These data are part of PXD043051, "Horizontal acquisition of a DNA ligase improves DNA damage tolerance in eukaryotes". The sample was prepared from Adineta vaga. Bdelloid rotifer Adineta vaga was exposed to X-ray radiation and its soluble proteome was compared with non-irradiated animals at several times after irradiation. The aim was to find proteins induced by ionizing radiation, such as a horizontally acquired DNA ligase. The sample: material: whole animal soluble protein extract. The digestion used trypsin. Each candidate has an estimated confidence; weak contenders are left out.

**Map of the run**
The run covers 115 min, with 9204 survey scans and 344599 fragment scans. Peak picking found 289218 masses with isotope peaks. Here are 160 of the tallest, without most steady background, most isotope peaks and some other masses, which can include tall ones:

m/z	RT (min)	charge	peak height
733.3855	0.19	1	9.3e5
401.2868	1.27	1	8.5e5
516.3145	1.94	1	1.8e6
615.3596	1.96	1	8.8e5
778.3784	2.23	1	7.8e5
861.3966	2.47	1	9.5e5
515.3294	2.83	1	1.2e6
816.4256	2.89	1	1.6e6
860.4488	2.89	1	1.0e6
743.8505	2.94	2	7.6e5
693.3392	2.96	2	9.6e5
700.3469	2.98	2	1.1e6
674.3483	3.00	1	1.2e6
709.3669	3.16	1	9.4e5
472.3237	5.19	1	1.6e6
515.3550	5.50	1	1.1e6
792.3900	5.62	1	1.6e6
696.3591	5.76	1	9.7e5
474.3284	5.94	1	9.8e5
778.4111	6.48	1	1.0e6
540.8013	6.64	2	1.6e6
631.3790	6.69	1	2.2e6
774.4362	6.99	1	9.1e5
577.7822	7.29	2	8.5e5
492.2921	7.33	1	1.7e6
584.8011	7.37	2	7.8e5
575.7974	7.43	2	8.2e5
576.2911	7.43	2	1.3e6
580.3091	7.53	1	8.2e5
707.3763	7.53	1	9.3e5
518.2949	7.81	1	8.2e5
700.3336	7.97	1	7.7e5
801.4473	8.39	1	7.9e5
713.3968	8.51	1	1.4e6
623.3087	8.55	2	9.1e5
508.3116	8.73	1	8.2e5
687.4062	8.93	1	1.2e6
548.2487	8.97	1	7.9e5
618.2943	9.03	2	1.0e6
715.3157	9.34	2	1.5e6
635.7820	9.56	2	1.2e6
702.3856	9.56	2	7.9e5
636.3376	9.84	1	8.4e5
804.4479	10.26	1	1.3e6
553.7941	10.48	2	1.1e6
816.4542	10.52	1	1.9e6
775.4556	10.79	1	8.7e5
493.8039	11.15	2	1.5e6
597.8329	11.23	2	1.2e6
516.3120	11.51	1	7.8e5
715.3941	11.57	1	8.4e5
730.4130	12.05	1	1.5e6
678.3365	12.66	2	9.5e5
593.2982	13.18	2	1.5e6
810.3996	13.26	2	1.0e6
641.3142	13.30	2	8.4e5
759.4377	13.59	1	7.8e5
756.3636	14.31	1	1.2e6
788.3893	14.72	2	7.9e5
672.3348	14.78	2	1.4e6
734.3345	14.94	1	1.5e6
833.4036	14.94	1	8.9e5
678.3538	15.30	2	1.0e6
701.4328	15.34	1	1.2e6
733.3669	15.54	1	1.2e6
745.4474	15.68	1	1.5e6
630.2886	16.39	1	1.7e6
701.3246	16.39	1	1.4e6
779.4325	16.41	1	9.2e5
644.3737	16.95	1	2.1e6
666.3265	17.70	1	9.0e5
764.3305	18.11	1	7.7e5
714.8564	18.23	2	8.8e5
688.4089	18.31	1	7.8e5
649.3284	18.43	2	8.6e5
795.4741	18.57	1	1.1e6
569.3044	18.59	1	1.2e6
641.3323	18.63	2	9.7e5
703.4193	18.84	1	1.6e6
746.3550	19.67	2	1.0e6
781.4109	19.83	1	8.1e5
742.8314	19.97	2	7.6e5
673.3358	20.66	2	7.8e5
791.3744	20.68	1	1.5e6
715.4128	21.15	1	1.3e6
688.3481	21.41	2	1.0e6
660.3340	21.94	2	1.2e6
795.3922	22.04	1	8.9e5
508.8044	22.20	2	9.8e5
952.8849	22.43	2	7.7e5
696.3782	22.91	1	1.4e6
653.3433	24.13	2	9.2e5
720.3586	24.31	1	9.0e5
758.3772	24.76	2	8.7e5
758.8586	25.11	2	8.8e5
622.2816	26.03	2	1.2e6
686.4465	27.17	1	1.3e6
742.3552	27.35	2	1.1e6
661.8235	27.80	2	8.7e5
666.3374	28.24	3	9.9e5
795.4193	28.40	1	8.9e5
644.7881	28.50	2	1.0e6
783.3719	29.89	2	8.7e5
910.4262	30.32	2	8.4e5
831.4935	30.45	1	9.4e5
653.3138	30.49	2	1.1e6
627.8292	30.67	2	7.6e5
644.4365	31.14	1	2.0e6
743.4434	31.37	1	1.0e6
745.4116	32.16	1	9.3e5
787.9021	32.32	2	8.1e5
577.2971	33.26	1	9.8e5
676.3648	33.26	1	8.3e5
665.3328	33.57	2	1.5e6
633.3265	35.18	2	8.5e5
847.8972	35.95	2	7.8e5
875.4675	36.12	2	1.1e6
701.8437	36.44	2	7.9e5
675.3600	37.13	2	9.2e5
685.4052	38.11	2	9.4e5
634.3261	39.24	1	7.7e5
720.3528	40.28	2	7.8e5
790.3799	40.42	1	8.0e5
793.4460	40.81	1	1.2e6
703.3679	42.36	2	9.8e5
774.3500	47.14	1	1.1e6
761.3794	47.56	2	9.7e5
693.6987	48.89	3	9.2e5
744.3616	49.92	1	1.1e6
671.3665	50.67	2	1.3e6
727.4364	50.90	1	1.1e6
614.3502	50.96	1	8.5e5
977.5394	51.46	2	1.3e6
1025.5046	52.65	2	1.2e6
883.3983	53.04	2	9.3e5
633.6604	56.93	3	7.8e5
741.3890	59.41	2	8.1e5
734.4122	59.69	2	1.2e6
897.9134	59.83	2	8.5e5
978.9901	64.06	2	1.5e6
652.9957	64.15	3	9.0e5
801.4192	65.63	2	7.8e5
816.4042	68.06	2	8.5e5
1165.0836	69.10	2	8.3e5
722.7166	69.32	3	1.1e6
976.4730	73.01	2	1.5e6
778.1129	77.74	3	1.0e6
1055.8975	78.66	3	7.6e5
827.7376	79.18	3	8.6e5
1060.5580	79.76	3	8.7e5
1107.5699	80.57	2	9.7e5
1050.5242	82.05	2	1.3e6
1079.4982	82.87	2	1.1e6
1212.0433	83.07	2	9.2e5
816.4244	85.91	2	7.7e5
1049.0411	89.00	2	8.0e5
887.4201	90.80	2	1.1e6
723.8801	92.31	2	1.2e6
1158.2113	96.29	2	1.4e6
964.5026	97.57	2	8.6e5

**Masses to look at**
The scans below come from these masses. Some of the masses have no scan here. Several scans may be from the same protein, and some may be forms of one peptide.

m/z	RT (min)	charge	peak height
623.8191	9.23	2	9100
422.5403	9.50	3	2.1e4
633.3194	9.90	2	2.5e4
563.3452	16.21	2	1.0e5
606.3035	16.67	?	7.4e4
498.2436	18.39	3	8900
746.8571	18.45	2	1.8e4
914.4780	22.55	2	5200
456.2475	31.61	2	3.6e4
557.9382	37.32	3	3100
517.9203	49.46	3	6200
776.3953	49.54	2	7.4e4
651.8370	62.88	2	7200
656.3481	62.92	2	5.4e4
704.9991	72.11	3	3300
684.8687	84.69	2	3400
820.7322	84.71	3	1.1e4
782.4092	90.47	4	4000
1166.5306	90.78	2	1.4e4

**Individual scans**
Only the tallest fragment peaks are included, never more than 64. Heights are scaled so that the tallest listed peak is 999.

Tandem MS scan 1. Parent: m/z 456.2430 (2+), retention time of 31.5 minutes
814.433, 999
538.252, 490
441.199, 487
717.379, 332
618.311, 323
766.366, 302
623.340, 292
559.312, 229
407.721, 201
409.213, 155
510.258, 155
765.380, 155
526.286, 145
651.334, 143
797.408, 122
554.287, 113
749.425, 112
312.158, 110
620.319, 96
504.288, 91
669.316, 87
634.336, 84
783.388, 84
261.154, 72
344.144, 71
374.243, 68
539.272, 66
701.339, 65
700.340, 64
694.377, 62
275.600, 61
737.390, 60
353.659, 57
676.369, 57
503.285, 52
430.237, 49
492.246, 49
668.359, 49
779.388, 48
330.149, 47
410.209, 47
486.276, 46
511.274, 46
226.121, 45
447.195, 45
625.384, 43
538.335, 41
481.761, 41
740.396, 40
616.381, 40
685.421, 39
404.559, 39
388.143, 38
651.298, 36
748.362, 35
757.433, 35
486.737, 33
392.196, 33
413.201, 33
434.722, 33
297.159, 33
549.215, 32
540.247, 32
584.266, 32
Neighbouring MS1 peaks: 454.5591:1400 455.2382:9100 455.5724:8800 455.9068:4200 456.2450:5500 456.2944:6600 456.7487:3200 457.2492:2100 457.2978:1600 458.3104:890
ID: PPVDEINK - almost certain, 99%
Identified fragments: 261.154: y2; 374.243: y3; 503.285: y4; 618.311: y5; 717.379: y6; 814.433: y7; 407.721: y7²⁺; 409.213: b4; 538.252: b5; 651.334: b6; 765.380: b7; 797.408: y7-NH3; 748.362: b7-NH3; 510.258: a5; 623.340: a6; 737.390: a7; 312.158: internal-PVD; 344.144: internal-VDE; 441.199: internal-PVDE; 554.287: internal-PVDEI

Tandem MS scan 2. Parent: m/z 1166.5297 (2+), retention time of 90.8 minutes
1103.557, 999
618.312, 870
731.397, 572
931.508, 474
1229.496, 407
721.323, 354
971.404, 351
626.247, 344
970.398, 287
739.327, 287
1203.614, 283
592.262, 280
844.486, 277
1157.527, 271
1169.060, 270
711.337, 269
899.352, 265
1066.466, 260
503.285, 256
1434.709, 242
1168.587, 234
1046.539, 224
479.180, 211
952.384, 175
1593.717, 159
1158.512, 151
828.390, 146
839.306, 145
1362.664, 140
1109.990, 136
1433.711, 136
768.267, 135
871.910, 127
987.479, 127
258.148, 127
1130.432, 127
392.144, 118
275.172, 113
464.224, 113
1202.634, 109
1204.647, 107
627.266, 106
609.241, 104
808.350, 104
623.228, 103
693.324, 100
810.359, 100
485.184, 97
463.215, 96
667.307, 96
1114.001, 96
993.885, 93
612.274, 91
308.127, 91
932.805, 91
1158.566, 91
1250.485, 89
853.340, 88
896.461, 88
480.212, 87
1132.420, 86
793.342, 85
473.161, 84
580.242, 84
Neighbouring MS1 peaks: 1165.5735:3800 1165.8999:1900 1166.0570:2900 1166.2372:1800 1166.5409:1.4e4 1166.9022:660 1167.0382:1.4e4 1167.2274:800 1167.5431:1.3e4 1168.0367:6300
ID: ISFDEFC[+57.0215]AC[+57.0215]VGDSLIDDIQK - almost certain, 99%
Identified fragments: 275.172: y2; 503.285: y4; 618.312: y5; 731.397: y6; 844.486: y7; 931.508: y8; 1046.539: y9; 1103.557: y10; 1202.634: y11; 1362.664: y12; 1433.711: y13; 1593.717: y14; 1066.466: y18²⁺; 1109.990: y19²⁺; 463.215: b4; 592.262: b5; 739.327: b6; 899.352: b7; 970.398: b8; 1130.432: b9; 1229.496: b10; 258.148: y2-NH3; 721.323: b6-H2O; 952.384: b8-H2O; 711.337: a6; 1157.527: parent-H2O²⁺; 392.144: internal-FDE; 479.180: internal-SFDE; 971.404: b8 13C

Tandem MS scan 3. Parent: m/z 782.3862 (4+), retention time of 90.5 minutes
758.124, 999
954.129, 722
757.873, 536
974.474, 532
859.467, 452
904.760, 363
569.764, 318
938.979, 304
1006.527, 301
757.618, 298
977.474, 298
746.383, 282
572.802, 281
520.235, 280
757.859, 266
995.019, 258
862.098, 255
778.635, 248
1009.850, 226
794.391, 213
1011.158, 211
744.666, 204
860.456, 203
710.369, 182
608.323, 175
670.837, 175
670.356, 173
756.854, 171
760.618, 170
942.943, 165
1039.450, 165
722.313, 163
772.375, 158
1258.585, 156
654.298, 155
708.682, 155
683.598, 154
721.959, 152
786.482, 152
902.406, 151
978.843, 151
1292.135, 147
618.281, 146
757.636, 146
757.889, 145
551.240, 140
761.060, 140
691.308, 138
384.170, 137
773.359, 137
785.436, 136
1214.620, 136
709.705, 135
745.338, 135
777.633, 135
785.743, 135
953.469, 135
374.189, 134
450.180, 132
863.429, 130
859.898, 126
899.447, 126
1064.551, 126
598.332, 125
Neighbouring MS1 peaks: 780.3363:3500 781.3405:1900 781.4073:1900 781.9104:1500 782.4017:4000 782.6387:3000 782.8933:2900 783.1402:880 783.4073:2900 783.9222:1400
ID: unidentified

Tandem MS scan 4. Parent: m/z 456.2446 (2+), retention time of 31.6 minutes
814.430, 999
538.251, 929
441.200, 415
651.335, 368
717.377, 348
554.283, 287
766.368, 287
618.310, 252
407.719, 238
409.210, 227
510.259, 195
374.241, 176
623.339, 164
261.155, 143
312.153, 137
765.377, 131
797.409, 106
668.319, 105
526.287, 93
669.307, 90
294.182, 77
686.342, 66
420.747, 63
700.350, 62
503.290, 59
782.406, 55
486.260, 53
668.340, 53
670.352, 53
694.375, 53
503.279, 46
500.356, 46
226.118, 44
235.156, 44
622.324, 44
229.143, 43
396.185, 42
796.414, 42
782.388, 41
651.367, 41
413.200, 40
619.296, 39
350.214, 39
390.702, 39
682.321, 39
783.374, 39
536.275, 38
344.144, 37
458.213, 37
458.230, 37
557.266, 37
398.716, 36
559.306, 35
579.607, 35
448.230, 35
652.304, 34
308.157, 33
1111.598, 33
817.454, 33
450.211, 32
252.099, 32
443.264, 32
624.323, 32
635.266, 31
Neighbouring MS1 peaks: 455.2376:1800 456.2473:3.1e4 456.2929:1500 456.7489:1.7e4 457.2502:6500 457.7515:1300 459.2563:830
The same precursor as scan 1 and at about the same time. Recurring here: that scan's b7, y2, y3, y4, y5, y6, y7 and y7²⁺.
ID: PPVDEINK - almost certain, 99%
Identified fragments: 261.155: y2; 374.241: y3; 503.279: y4; 618.310: y5; 717.377: y6; 814.430: y7; 407.719: y7²⁺; 294.182: b3; 409.210: b4; 538.251: b5; 651.335: b6; 765.377: b7; 486.260: y4-NH3; 700.350: y6-NH3; 796.414: y7-H2O; 797.409: y7-NH3; 398.716: y7-H2O²⁺; 510.259: a5; 623.339: a6; 312.153: internal-PVD; 344.144: internal-VDE; 441.200: internal-PVDE; 554.283: internal-PVDEI

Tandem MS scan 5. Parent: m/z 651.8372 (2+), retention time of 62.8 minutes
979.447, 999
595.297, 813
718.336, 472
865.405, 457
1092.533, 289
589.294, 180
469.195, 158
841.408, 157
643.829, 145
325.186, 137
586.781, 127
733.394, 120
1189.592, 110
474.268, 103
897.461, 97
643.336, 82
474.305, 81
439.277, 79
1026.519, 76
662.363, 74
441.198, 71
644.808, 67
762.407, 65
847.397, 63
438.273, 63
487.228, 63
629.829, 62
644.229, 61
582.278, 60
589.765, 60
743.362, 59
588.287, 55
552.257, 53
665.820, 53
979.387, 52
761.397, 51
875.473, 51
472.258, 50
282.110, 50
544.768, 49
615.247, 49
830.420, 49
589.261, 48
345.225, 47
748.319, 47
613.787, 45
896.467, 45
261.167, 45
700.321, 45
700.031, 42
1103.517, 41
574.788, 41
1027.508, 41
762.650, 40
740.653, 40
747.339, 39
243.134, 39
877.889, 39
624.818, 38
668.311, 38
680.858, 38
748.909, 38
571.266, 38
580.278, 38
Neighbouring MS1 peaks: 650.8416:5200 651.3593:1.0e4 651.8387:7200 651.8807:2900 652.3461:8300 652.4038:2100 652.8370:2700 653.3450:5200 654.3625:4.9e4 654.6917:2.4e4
ID: LPINFEDEIGR - almost certain, 99%
Identified fragments: 345.225: y3; 474.268: y4; 589.294: y5; 718.336: y6; 865.405: y7; 979.447: y8; 1092.533: y9; 1189.592: y10; 595.297: y10²⁺; 438.273: b4; 700.321: y6-H2O; 847.397: y7-H2O; 586.781: y10-NH3²⁺; 243.134: internal-EI; 325.186: internal-PIN; 472.258: internal-PINF

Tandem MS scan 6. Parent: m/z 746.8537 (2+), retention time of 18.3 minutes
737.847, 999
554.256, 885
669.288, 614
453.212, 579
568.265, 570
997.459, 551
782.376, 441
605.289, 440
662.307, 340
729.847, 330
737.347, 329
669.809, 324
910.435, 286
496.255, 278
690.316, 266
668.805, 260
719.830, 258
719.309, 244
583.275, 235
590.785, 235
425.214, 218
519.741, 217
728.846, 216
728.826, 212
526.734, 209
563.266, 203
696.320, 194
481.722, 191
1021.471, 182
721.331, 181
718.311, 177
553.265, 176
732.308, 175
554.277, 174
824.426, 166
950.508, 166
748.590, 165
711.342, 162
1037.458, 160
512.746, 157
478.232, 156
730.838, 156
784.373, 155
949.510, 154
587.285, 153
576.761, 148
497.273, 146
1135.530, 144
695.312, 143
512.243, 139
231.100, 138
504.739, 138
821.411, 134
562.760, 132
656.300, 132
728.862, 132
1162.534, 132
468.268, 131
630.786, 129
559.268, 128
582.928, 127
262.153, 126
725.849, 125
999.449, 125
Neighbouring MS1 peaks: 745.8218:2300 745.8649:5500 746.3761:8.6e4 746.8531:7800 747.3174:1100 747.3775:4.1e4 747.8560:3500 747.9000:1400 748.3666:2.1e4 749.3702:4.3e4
ID: no peptide assigned

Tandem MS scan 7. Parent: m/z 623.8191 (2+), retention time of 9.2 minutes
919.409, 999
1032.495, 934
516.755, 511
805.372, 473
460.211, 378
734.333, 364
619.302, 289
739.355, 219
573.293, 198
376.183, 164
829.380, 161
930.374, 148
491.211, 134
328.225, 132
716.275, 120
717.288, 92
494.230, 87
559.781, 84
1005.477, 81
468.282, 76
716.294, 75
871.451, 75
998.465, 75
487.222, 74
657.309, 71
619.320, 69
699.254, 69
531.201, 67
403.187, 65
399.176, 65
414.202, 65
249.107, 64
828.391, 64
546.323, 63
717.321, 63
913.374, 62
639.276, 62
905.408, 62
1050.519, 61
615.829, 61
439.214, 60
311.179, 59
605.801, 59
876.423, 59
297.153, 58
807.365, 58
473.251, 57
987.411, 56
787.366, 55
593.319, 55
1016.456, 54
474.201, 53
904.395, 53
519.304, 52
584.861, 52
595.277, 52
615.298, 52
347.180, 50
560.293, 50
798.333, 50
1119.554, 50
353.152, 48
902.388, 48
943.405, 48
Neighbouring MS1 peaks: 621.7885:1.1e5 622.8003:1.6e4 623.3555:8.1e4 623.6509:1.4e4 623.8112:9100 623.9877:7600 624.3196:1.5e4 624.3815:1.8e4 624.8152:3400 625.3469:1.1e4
ID: TIINADKDGDGK - almost certain, 99%
Identified fragments: 376.183: y4; 491.211: y5; 619.302: y6; 734.333: y7; 805.372: y8; 403.187: y8²⁺; 919.409: y9; 460.211: y9²⁺; 1032.495: y10; 516.755: y10²⁺; 573.293: y11²⁺; 328.225: b3; 871.451: b8; 787.366: y8-H2O; 902.388: y9-NH3; 615.298: parent-NH3²⁺; 414.202: internal-INAD

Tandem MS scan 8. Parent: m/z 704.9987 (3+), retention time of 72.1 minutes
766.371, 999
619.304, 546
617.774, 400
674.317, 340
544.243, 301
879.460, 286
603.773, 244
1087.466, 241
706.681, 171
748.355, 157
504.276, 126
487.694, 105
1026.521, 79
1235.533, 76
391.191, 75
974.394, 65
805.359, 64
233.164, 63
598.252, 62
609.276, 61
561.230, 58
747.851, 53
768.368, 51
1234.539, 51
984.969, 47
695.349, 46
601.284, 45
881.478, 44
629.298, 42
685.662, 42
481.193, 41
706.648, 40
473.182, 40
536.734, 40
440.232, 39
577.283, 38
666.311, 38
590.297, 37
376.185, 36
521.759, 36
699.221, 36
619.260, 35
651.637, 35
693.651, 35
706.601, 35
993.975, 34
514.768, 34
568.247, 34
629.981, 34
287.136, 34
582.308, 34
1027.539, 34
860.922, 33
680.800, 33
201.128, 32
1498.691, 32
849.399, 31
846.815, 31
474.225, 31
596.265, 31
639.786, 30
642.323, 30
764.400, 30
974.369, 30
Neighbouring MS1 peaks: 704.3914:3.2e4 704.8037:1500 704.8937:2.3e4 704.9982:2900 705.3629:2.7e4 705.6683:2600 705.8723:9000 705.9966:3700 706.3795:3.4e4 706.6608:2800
ID: FKSDHDEDLFLFN[+0.9840]LSER - almost certain, 99%
Identified fragments: 391.191: y3; 504.276: y4; 619.304: y5; 766.371: y6; 879.460: y7; 440.232: y7²⁺; 1026.521: y8; 1498.691: y12; 974.394: b8; 487.694: b8²⁺; 1087.466: b9; 544.243: b9²⁺; 1234.539: b10; 617.774: b10²⁺; 674.317: b11²⁺; 747.851: b12²⁺; 805.359: b13²⁺; 287.136: y2-NH3; 601.284: y5-H2O; 748.355: y6-H2O; 598.252: b5-NH3; 376.185: internal-DLF; 1235.533: b10 13C

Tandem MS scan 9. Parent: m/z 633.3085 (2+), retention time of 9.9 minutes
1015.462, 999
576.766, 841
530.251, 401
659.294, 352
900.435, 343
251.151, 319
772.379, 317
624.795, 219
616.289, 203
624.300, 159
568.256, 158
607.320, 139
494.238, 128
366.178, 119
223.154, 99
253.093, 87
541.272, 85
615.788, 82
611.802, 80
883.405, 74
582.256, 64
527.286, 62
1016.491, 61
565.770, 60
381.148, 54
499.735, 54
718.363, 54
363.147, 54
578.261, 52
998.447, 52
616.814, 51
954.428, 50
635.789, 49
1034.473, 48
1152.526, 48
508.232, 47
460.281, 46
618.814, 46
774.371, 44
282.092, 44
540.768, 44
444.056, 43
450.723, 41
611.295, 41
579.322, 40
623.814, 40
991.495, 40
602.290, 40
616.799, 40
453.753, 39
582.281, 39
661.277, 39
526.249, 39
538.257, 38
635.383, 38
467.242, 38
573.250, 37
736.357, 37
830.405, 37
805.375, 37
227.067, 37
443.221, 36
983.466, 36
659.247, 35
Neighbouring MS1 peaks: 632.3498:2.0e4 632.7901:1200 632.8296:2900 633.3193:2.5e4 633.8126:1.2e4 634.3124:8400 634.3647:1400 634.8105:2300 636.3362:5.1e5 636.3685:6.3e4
ID: LHDQLESMHR - almost certain, 99%
Identified fragments: 443.221: y3; 530.251: y4; 659.294: y5; 772.379: y6; 900.435: y7; 450.723: y7²⁺; 1015.462: y8; 508.232: y8²⁺; 1152.526: y9; 576.766: y9²⁺; 251.151: b2; 366.178: b3; 494.238: b4; 607.320: b5; 736.357: b6; 954.428: b8; 883.405: y7-NH3; 998.447: y8-NH3; 568.256: y9-NH3²⁺; 223.154: a2; 579.322: a5; 624.300: parent-H2O²⁺; 624.795: parent-NH3²⁺; 253.093: internal-HD

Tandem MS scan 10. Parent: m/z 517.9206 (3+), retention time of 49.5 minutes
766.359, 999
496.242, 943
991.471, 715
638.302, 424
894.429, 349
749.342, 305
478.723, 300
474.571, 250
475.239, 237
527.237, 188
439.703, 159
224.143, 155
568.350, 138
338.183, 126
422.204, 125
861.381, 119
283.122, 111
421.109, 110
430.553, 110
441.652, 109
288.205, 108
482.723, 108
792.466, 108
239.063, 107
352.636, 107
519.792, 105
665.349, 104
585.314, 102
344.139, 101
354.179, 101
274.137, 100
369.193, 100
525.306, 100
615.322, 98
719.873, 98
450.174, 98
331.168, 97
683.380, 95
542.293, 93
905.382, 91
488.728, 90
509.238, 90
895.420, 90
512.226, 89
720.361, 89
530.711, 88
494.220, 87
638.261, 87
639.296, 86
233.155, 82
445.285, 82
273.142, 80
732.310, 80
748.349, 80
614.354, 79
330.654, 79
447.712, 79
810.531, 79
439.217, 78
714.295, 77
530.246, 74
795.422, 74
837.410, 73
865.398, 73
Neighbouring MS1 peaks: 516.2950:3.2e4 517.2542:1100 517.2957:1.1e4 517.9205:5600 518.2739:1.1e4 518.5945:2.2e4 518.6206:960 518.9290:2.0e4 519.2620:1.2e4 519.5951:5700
ID: NWFIPQQYHYR - almost certain, 99%
Identified fragments: 338.183: y2; 475.239: y3; 638.302: y4; 766.359: y5; 447.712: y6²⁺; 991.471: y7; 496.242: y7²⁺

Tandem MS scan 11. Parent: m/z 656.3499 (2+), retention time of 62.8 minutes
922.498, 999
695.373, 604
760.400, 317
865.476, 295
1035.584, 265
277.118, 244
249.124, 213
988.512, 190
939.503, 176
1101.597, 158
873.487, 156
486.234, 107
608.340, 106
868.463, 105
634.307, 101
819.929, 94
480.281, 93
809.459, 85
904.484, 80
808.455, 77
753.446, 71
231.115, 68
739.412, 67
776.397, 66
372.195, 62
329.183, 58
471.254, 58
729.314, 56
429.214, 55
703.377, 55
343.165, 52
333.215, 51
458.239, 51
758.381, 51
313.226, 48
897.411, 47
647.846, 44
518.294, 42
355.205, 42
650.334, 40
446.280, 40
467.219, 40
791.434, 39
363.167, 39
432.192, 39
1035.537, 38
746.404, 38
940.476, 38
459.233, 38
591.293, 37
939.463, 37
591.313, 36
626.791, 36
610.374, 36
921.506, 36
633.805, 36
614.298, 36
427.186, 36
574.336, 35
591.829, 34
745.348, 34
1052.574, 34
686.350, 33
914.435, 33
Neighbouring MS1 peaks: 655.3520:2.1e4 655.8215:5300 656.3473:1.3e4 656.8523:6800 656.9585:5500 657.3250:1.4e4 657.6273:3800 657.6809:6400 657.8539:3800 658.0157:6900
ID: EFIGGISQFSVK - almost certain, 99%
Identified fragments: 333.215: y3; 480.281: y4; 608.340: y5; 695.373: y6; 808.455: y7; 865.476: y8; 922.498: y9; 1035.584: y10; 518.294: y10²⁺; 591.829: y11²⁺; 277.118: b2; 591.313: y5-NH3; 791.434: y7-NH3; 904.484: y9-H2O; 372.195: b3-H2O; 429.214: b4-H2O; 486.234: b5-H2O; 686.350: b7-H2O; 249.124: a2; 329.183: internal-ISQ; 363.167: internal-SQF

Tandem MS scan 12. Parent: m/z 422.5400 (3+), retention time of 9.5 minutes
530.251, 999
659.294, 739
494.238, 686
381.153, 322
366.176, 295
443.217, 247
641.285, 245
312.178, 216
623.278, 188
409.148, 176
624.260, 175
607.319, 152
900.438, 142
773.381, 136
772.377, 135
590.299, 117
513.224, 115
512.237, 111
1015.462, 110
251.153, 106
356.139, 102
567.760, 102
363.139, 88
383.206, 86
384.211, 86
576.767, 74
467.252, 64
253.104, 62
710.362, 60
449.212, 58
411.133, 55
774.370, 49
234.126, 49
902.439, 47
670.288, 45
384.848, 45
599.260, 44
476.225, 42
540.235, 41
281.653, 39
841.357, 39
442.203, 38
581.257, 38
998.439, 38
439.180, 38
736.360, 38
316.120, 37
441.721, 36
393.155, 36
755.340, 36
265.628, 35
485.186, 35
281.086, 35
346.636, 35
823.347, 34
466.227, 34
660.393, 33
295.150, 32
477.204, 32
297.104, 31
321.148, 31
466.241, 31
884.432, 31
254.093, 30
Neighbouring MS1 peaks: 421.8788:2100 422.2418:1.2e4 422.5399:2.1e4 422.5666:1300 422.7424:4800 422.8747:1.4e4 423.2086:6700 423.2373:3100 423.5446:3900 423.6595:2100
The same neutral mass as scan 9, at another charge and at about the same time. Shared peaks include scan 9's b6, y3, y4, y5, y6, y7, y8 and y9²⁺.
ID: LHDQLESMHR - almost certain, 99%
Identified fragments: 312.178: y2; 443.217: y3; 530.251: y4; 265.628: y4²⁺; 659.294: y5; 772.377: y6; 900.438: y7; 1015.462: y8; 576.767: y9²⁺; 384.848: y9³⁺; 251.153: b2; 366.176: b3; 494.238: b4; 607.319: b5; 736.360: b6; 295.150: y2-NH3; 512.237: y4-H2O; 513.224: y4-NH3; 641.285: y5-H2O; 321.148: y5-H2O²⁺; 755.340: y6-NH3; 441.721: y7-H2O²⁺; 442.203: y7-NH3²⁺; 998.439: y8-NH3; 567.760: y9-H2O²⁺; 476.225: b4-H2O; 477.204: b4-NH3; 590.299: b5-NH3; 466.241: a4; 356.139: internal-SMH; 381.153: internal-HDQ; 773.381: y6 13C

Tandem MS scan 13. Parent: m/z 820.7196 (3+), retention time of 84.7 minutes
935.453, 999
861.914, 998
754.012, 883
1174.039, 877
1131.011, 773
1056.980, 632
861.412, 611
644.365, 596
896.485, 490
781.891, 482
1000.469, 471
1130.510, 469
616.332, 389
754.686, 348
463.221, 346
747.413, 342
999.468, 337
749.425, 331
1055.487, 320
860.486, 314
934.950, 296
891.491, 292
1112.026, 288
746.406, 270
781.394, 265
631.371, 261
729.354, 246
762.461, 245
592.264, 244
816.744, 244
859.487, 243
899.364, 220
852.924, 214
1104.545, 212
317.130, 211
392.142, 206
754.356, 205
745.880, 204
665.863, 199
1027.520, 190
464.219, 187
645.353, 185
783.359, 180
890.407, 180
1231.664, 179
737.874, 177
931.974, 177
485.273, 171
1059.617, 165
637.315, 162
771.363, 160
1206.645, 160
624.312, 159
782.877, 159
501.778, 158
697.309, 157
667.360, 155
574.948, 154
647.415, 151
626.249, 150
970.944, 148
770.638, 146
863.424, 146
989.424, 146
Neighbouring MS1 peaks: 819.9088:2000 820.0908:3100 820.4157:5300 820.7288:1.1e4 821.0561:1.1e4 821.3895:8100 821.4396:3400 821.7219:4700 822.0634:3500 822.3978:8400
Relative to scan 2, the neutral mass is about 128.09 Da heavier. The peaks in common include that scan's b4, b5 and b7. Moved by the same mass: that scan's y4 to 631.371 (y5 here), y5 to 746.406 (y6 here), y6 to 859.487 (y7 here), y8 to 1059.617 (y9 here), y10 to 1231.664 (y11 here).
ID: ISFDEFC[+57.0215]AC[+57.0215]VGDSLIDDIQKK - almost certain, 99%
Identified fragments: 631.371: y5; 746.406: y6; 859.487: y7; 1059.617: y9; 1231.664: y11; 616.332: y11²⁺; 665.863: y12²⁺; 745.880: y13²⁺; 781.394: y14²⁺; 861.412: y15²⁺; 934.950: y16²⁺; 999.468: y17²⁺; 1056.980: y18²⁺; 1130.510: y19²⁺; 754.012: y19³⁺; 1174.039: y20²⁺; 463.221: b4; 592.264: b5; 899.364: b7; 317.130: internal-C[+57.0215]VG; 485.273: internal-DIQK; 781.891: y14²⁺ 13C; 861.914: y15²⁺ 13C; 1131.011: y19²⁺ 13C

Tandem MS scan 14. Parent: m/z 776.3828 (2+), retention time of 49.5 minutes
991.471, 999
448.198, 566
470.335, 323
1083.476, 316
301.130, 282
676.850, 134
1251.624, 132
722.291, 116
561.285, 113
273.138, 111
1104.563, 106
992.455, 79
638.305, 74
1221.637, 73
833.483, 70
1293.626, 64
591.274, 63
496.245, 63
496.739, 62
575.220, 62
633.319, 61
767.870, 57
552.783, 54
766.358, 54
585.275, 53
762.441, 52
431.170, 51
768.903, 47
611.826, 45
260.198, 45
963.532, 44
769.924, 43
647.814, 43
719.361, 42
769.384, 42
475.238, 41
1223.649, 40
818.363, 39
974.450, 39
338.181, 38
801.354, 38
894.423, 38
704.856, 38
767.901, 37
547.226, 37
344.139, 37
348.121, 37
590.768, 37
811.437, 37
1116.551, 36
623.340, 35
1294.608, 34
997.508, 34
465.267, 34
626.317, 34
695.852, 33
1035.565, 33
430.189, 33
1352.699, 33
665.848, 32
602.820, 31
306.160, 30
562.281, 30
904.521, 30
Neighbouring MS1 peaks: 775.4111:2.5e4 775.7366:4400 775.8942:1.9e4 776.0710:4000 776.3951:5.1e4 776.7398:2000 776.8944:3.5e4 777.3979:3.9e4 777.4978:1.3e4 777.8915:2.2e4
Same neutral mass as scan 10, in a different charge state and at about the same time. The peaks in common include scan 10's y2, y3, y4, y5, y7 and y7²⁺.
ID: NWFIPQQYHYR - almost certain, 99%
Identified fragments: 338.181: y2; 475.238: y3; 638.305: y4; 766.358: y5; 894.423: y6; 991.471: y7; 496.245: y7²⁺; 1104.563: y8; 552.783: y8²⁺; 1251.624: y9; 626.317: y9²⁺; 719.361: y10²⁺; 301.130: b2; 448.198: b3; 561.285: b4; 974.450: y7-NH3; 430.189: b3-H2O; 431.170: b3-NH3; 273.138: a2; 767.870: parent-NH3²⁺

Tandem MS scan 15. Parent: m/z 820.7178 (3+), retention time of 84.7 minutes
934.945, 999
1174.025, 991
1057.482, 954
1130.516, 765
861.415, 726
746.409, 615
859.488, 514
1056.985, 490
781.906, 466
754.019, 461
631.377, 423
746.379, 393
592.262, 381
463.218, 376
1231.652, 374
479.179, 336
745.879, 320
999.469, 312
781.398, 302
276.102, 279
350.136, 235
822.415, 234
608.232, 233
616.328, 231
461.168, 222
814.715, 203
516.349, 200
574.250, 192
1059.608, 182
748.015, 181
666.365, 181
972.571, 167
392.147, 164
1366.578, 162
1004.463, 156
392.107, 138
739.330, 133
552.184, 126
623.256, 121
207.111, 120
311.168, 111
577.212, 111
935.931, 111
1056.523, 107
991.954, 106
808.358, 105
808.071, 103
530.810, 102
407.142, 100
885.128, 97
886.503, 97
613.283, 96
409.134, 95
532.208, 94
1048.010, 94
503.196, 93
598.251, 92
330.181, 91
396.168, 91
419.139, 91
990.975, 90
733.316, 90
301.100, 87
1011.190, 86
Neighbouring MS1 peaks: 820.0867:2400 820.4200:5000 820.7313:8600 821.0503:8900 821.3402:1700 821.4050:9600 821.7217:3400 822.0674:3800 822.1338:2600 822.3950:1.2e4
The same precursor as scan 13 and at about the same time. Recurring here: that scan's y13²⁺, y14²⁺, y15²⁺, y16²⁺, y17²⁺, y18²⁺, y19²⁺ and y20²⁺.
ID: ISFDEFC[+57.0215]AC[+57.0215]VGDSLIDDIQKK - almost certain, 99%
Identified fragments: 516.349: y4; 631.377: y5; 746.409: y6; 859.488: y7; 972.571: y8; 1059.608: y9; 1231.652: y11; 616.328: y11²⁺; 745.879: y13²⁺; 781.398: y14²⁺; 861.415: y15²⁺; 934.945: y16²⁺; 999.469: y17²⁺; 1056.985: y18²⁺; 1130.516: y19²⁺; 1174.025: y20²⁺; 463.218: b4; 592.262: b5; 739.330: b6; 330.181: b3-H2O; 574.250: b5-H2O; 814.715: parent-H2O³⁺; 350.136: internal-SFD; 392.107: internal-C[+57.0215]AC[+57.0215]; 392.147: internal-FDE; 479.179: internal-SFDE; 746.379: y13²⁺ 13C; 781.906: y14²⁺ 13C; 1057.482: y18²⁺ 13C

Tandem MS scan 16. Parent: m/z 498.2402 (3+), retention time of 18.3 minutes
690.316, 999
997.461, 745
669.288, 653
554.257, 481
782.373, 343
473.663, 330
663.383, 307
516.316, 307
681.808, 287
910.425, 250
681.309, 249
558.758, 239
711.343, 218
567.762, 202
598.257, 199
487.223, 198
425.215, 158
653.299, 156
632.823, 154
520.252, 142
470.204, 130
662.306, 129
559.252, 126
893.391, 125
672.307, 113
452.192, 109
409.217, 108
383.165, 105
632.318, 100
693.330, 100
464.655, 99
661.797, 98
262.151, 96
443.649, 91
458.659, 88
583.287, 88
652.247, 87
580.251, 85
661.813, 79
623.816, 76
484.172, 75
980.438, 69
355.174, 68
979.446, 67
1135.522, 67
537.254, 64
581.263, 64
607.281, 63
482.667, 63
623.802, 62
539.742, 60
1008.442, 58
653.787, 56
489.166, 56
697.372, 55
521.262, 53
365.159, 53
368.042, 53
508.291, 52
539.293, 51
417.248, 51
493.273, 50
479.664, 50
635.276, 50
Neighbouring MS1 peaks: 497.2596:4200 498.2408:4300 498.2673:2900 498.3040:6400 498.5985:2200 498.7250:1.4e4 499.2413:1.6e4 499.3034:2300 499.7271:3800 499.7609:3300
ID: LGSTH[+15.9949]AQIDEYSR - less likely, 30%
Identified fragments: 262.151: y2; 425.215: y3; 554.257: y4; 669.288: y5; 782.373: y6; 910.425: y7; 567.762: y9²⁺; 661.797: y11²⁺; 690.316: y12²⁺; 583.287: b6; 711.343: b7; 893.391: y7-NH3; 558.758: y9-H2O²⁺; 559.252: y9-NH3²⁺; 653.299: y11-NH3²⁺; 681.309: y12-H2O²⁺; 681.808: y12-NH3²⁺; 693.330: b7-H2O; 607.281: b11-H2O²⁺

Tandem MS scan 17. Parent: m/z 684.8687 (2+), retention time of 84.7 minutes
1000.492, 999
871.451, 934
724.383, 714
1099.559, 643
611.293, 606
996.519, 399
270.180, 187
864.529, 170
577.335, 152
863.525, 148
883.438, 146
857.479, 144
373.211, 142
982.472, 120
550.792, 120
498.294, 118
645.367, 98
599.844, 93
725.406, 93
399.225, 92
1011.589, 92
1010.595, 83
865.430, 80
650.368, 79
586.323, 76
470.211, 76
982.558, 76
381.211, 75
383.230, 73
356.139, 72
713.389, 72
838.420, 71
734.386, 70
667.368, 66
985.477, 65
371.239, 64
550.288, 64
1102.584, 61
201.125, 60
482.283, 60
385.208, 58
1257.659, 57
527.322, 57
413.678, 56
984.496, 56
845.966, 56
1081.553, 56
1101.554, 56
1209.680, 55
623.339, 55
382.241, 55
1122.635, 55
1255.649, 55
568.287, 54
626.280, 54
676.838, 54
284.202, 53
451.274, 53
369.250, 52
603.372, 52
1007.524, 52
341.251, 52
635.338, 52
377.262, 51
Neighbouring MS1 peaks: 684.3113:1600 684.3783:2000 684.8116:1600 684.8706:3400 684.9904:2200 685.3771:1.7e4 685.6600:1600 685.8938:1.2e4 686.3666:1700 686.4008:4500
ID: LGVVEFLC[+57.0215]LYR - almost certain, 99%
Identified fragments: 451.274: y3; 611.293: y4; 724.383: y5; 871.451: y6; 1000.492: y7; 1099.559: y8; 550.288: y8²⁺; 1255.649: y10; 270.180: b3; 369.250: b4; 498.294: b5; 645.367: b6; 982.472: y7-H2O; 1081.553: y8-H2O; 385.208: internal-GVVE

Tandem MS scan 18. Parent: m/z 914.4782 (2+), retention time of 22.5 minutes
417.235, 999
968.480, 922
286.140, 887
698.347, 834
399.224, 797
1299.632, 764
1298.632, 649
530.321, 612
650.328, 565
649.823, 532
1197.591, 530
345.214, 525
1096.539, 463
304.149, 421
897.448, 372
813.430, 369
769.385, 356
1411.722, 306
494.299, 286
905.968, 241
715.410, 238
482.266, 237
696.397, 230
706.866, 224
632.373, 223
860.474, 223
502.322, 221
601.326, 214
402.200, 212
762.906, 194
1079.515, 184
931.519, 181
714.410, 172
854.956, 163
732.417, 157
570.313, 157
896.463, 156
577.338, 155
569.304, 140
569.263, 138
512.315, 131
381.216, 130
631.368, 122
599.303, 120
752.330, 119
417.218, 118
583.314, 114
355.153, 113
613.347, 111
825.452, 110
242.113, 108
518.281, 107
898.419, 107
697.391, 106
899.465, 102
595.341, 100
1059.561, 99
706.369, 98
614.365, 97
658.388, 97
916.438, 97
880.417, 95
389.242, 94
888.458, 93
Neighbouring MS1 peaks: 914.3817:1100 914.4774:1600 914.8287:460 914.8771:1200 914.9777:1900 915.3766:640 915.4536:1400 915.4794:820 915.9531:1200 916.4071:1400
ID: TTTIITTQAQAESHPTK - almost certain, 99%
Identified fragments: 345.214: y3; 569.304: y5; 698.347: y6; 769.385: y7; 897.448: y8; 968.480: y9; 1096.539: y10; 1197.591: y11; 599.303: y11²⁺; 1298.632: y12; 649.823: y12²⁺; 1411.722: y13; 706.369: y13²⁺; 762.906: y14²⁺; 813.430: y15²⁺; 304.149: b3; 417.235: b4; 530.321: b5; 631.368: b6; 732.417: b7; 860.474: b8; 931.519: b9; 1059.561: b10; 880.417: y8-NH3; 1079.515: y10-NH3; 854.956: y16-H2O²⁺; 286.140: b3-H2O; 399.224: b4-H2O; 512.315: b5-H2O; 714.410: b7-H2O; 389.242: a4; 502.322: a5; 905.968: parent-NH3²⁺; 402.200: internal-TTQA; 650.328: y12²⁺ 13C; 1299.632: y12 13C

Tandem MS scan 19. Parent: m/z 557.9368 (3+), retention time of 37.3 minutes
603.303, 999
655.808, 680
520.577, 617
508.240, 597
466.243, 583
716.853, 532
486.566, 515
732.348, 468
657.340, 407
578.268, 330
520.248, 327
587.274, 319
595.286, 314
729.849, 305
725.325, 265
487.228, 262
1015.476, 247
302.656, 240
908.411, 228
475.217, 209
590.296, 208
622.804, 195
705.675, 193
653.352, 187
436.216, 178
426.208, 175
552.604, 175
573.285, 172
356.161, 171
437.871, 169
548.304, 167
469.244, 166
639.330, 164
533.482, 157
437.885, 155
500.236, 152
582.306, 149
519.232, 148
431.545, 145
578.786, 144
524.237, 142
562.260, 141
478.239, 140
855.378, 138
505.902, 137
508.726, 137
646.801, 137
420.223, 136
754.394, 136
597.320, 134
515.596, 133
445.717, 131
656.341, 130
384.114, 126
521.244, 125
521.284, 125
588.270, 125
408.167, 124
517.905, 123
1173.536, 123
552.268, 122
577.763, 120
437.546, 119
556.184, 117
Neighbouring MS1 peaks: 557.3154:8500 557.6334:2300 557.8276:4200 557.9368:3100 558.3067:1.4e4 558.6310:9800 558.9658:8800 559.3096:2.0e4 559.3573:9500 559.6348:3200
ID: LTFHGTPWEHYQR - almost certain, 99%
Identified fragments: 466.243: y3; 603.303: y4; 732.348: y5; 1015.476: y7; 508.240: y7²⁺; 1173.536: y9; 587.274: y9²⁺; 655.808: y10²⁺; 486.566: y11³⁺; 520.248: y12³⁺; 657.340: b6; 754.394: b7; 578.268: y9-H2O²⁺; 646.801: y10-H2O²⁺; 639.330: b6-H2O; 552.268: parent-NH3³⁺; 552.604: parent-NH3³⁺ 13C

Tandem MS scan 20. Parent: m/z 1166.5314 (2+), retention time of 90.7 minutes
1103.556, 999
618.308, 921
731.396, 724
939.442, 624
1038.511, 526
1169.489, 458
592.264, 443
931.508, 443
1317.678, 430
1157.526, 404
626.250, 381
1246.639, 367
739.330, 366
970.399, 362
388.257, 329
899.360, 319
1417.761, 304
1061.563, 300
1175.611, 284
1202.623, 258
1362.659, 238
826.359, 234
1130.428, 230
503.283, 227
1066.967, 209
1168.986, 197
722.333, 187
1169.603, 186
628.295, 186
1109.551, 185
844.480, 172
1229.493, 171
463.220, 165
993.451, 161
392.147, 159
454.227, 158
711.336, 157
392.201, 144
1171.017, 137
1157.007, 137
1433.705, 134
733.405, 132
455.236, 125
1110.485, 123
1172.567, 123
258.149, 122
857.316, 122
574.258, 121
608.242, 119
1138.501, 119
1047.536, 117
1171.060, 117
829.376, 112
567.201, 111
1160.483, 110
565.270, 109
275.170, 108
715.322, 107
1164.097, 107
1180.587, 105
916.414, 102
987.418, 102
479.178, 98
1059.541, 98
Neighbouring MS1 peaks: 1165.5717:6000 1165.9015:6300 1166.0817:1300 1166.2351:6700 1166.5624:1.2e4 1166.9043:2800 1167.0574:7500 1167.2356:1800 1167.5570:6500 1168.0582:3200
Same precursor as scan 2 and at about the same time. Recurring here: scan 2's y5, y6, y7, y8, y10, y11, y12 and y13.
ID: ISFDEFC[+57.0215]AC[+57.0215]VGDSLIDDIQK - almost certain, 99%
Identified fragments: 275.170: y2; 388.257: y3; 503.283: y4; 618.308: y5; 731.396: y6; 844.480: y7; 931.508: y8; 1103.556: y10; 1202.623: y11; 1362.659: y12; 1433.705: y13; 463.220: b4; 592.264: b5; 739.330: b6; 899.360: b7; 970.399: b8; 1130.428: b9; 1229.493: b10; 258.149: y2-NH3; 574.258: b5-H2O; 711.336: a6; 1157.526: parent-H2O²⁺; 392.147: internal-FDE; 479.178: internal-SFDE

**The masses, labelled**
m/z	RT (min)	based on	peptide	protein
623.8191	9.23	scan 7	TIINADKDGDGK	EF-hand domain-containing protein (A0A818N5B5)
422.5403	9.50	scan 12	LHDQLESMHR	Uncharacterized protein (A0A815Y913)
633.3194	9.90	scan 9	LHDQLESMHR	Uncharacterized protein (A0A815Y913)
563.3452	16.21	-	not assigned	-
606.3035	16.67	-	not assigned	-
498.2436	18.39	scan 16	LGSTH[+15.9949]AQIDEYSR (only a guess)	Uncharacterized protein (A0A815CA86), if the peptide is right
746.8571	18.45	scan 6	not assigned	-
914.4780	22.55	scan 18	TTTIITTQAQAESHPTK	Uncharacterized protein (A0A815CA86)
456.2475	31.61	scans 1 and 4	PPVDEINK	Uncharacterized protein (A0A815Y913)
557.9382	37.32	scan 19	LTFHGTPWEHYQR	ZMYM2-like/QRICH1 C-terminal domain-containing protein (A0A814N9D1)
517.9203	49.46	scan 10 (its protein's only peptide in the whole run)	NWFIPQQYHYR	Uncharacterized protein (A0A816C096) (rests on one peptide)
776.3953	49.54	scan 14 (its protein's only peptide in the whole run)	NWFIPQQYHYR	Uncharacterized protein (A0A816C096) (rests on one peptide)
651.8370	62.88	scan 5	LPINFEDEIGR	Uncharacterized protein (A0A815JRW9)
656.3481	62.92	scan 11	EFIGGISQFSVK	EF-hand domain-containing protein (A0A818N5B5)
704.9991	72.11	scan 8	FKSDHDEDLFLFN[+0.9840]LSER	Uncharacterized protein (A0A815JRW9)
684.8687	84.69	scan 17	LGVVEFLC[+57.0215]LYR	ZMYM2-like/QRICH1 C-terminal domain-containing protein (A0A814N9D1)
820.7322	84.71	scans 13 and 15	ISFDEFC[+57.0215]AC[+57.0215]VGDSLIDDIQKK	EF-hand domain-containing protein (A0A818N5B5)
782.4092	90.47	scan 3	not assigned	-
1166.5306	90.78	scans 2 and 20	ISFDEFC[+57.0215]AC[+57.0215]VGDSLIDDIQK	EF-hand domain-containing protein (A0A818N5B5)

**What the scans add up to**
- Scans 1, 4, 9 and 12: 2 peptides of Uncharacterized protein (BJG266_LOCUS16301, A0A815Y913, Adineta steineri). These scans cover residues 145-154 and 164-171 of its 171 residues.
- Scans 2, 7, 11, 13, 15 and 20: 4 peptides of EF-hand domain-containing protein (BJG266_LOCUS38234, A0A818N5B5, Adineta steineri). These scans cover residues 74-85 and 136-168 of its 173 residues.
- Scans 5 and 8: 2 peptides of Uncharacterized protein (EDS130_LOCUS129, A0A815JRW9, Adineta ricciae). These scans cover residues 8-24 and 178-188 of its 201 residues.
- Scans 17 and 19: 2 peptides of ZMYM2-like/QRICH1 C-terminal domain-containing protein (EDS130_LOCUS19410, A0A814N9D1, Adineta ricciae). These scans cover residues 588-598 and 606-618 of its 634 residues.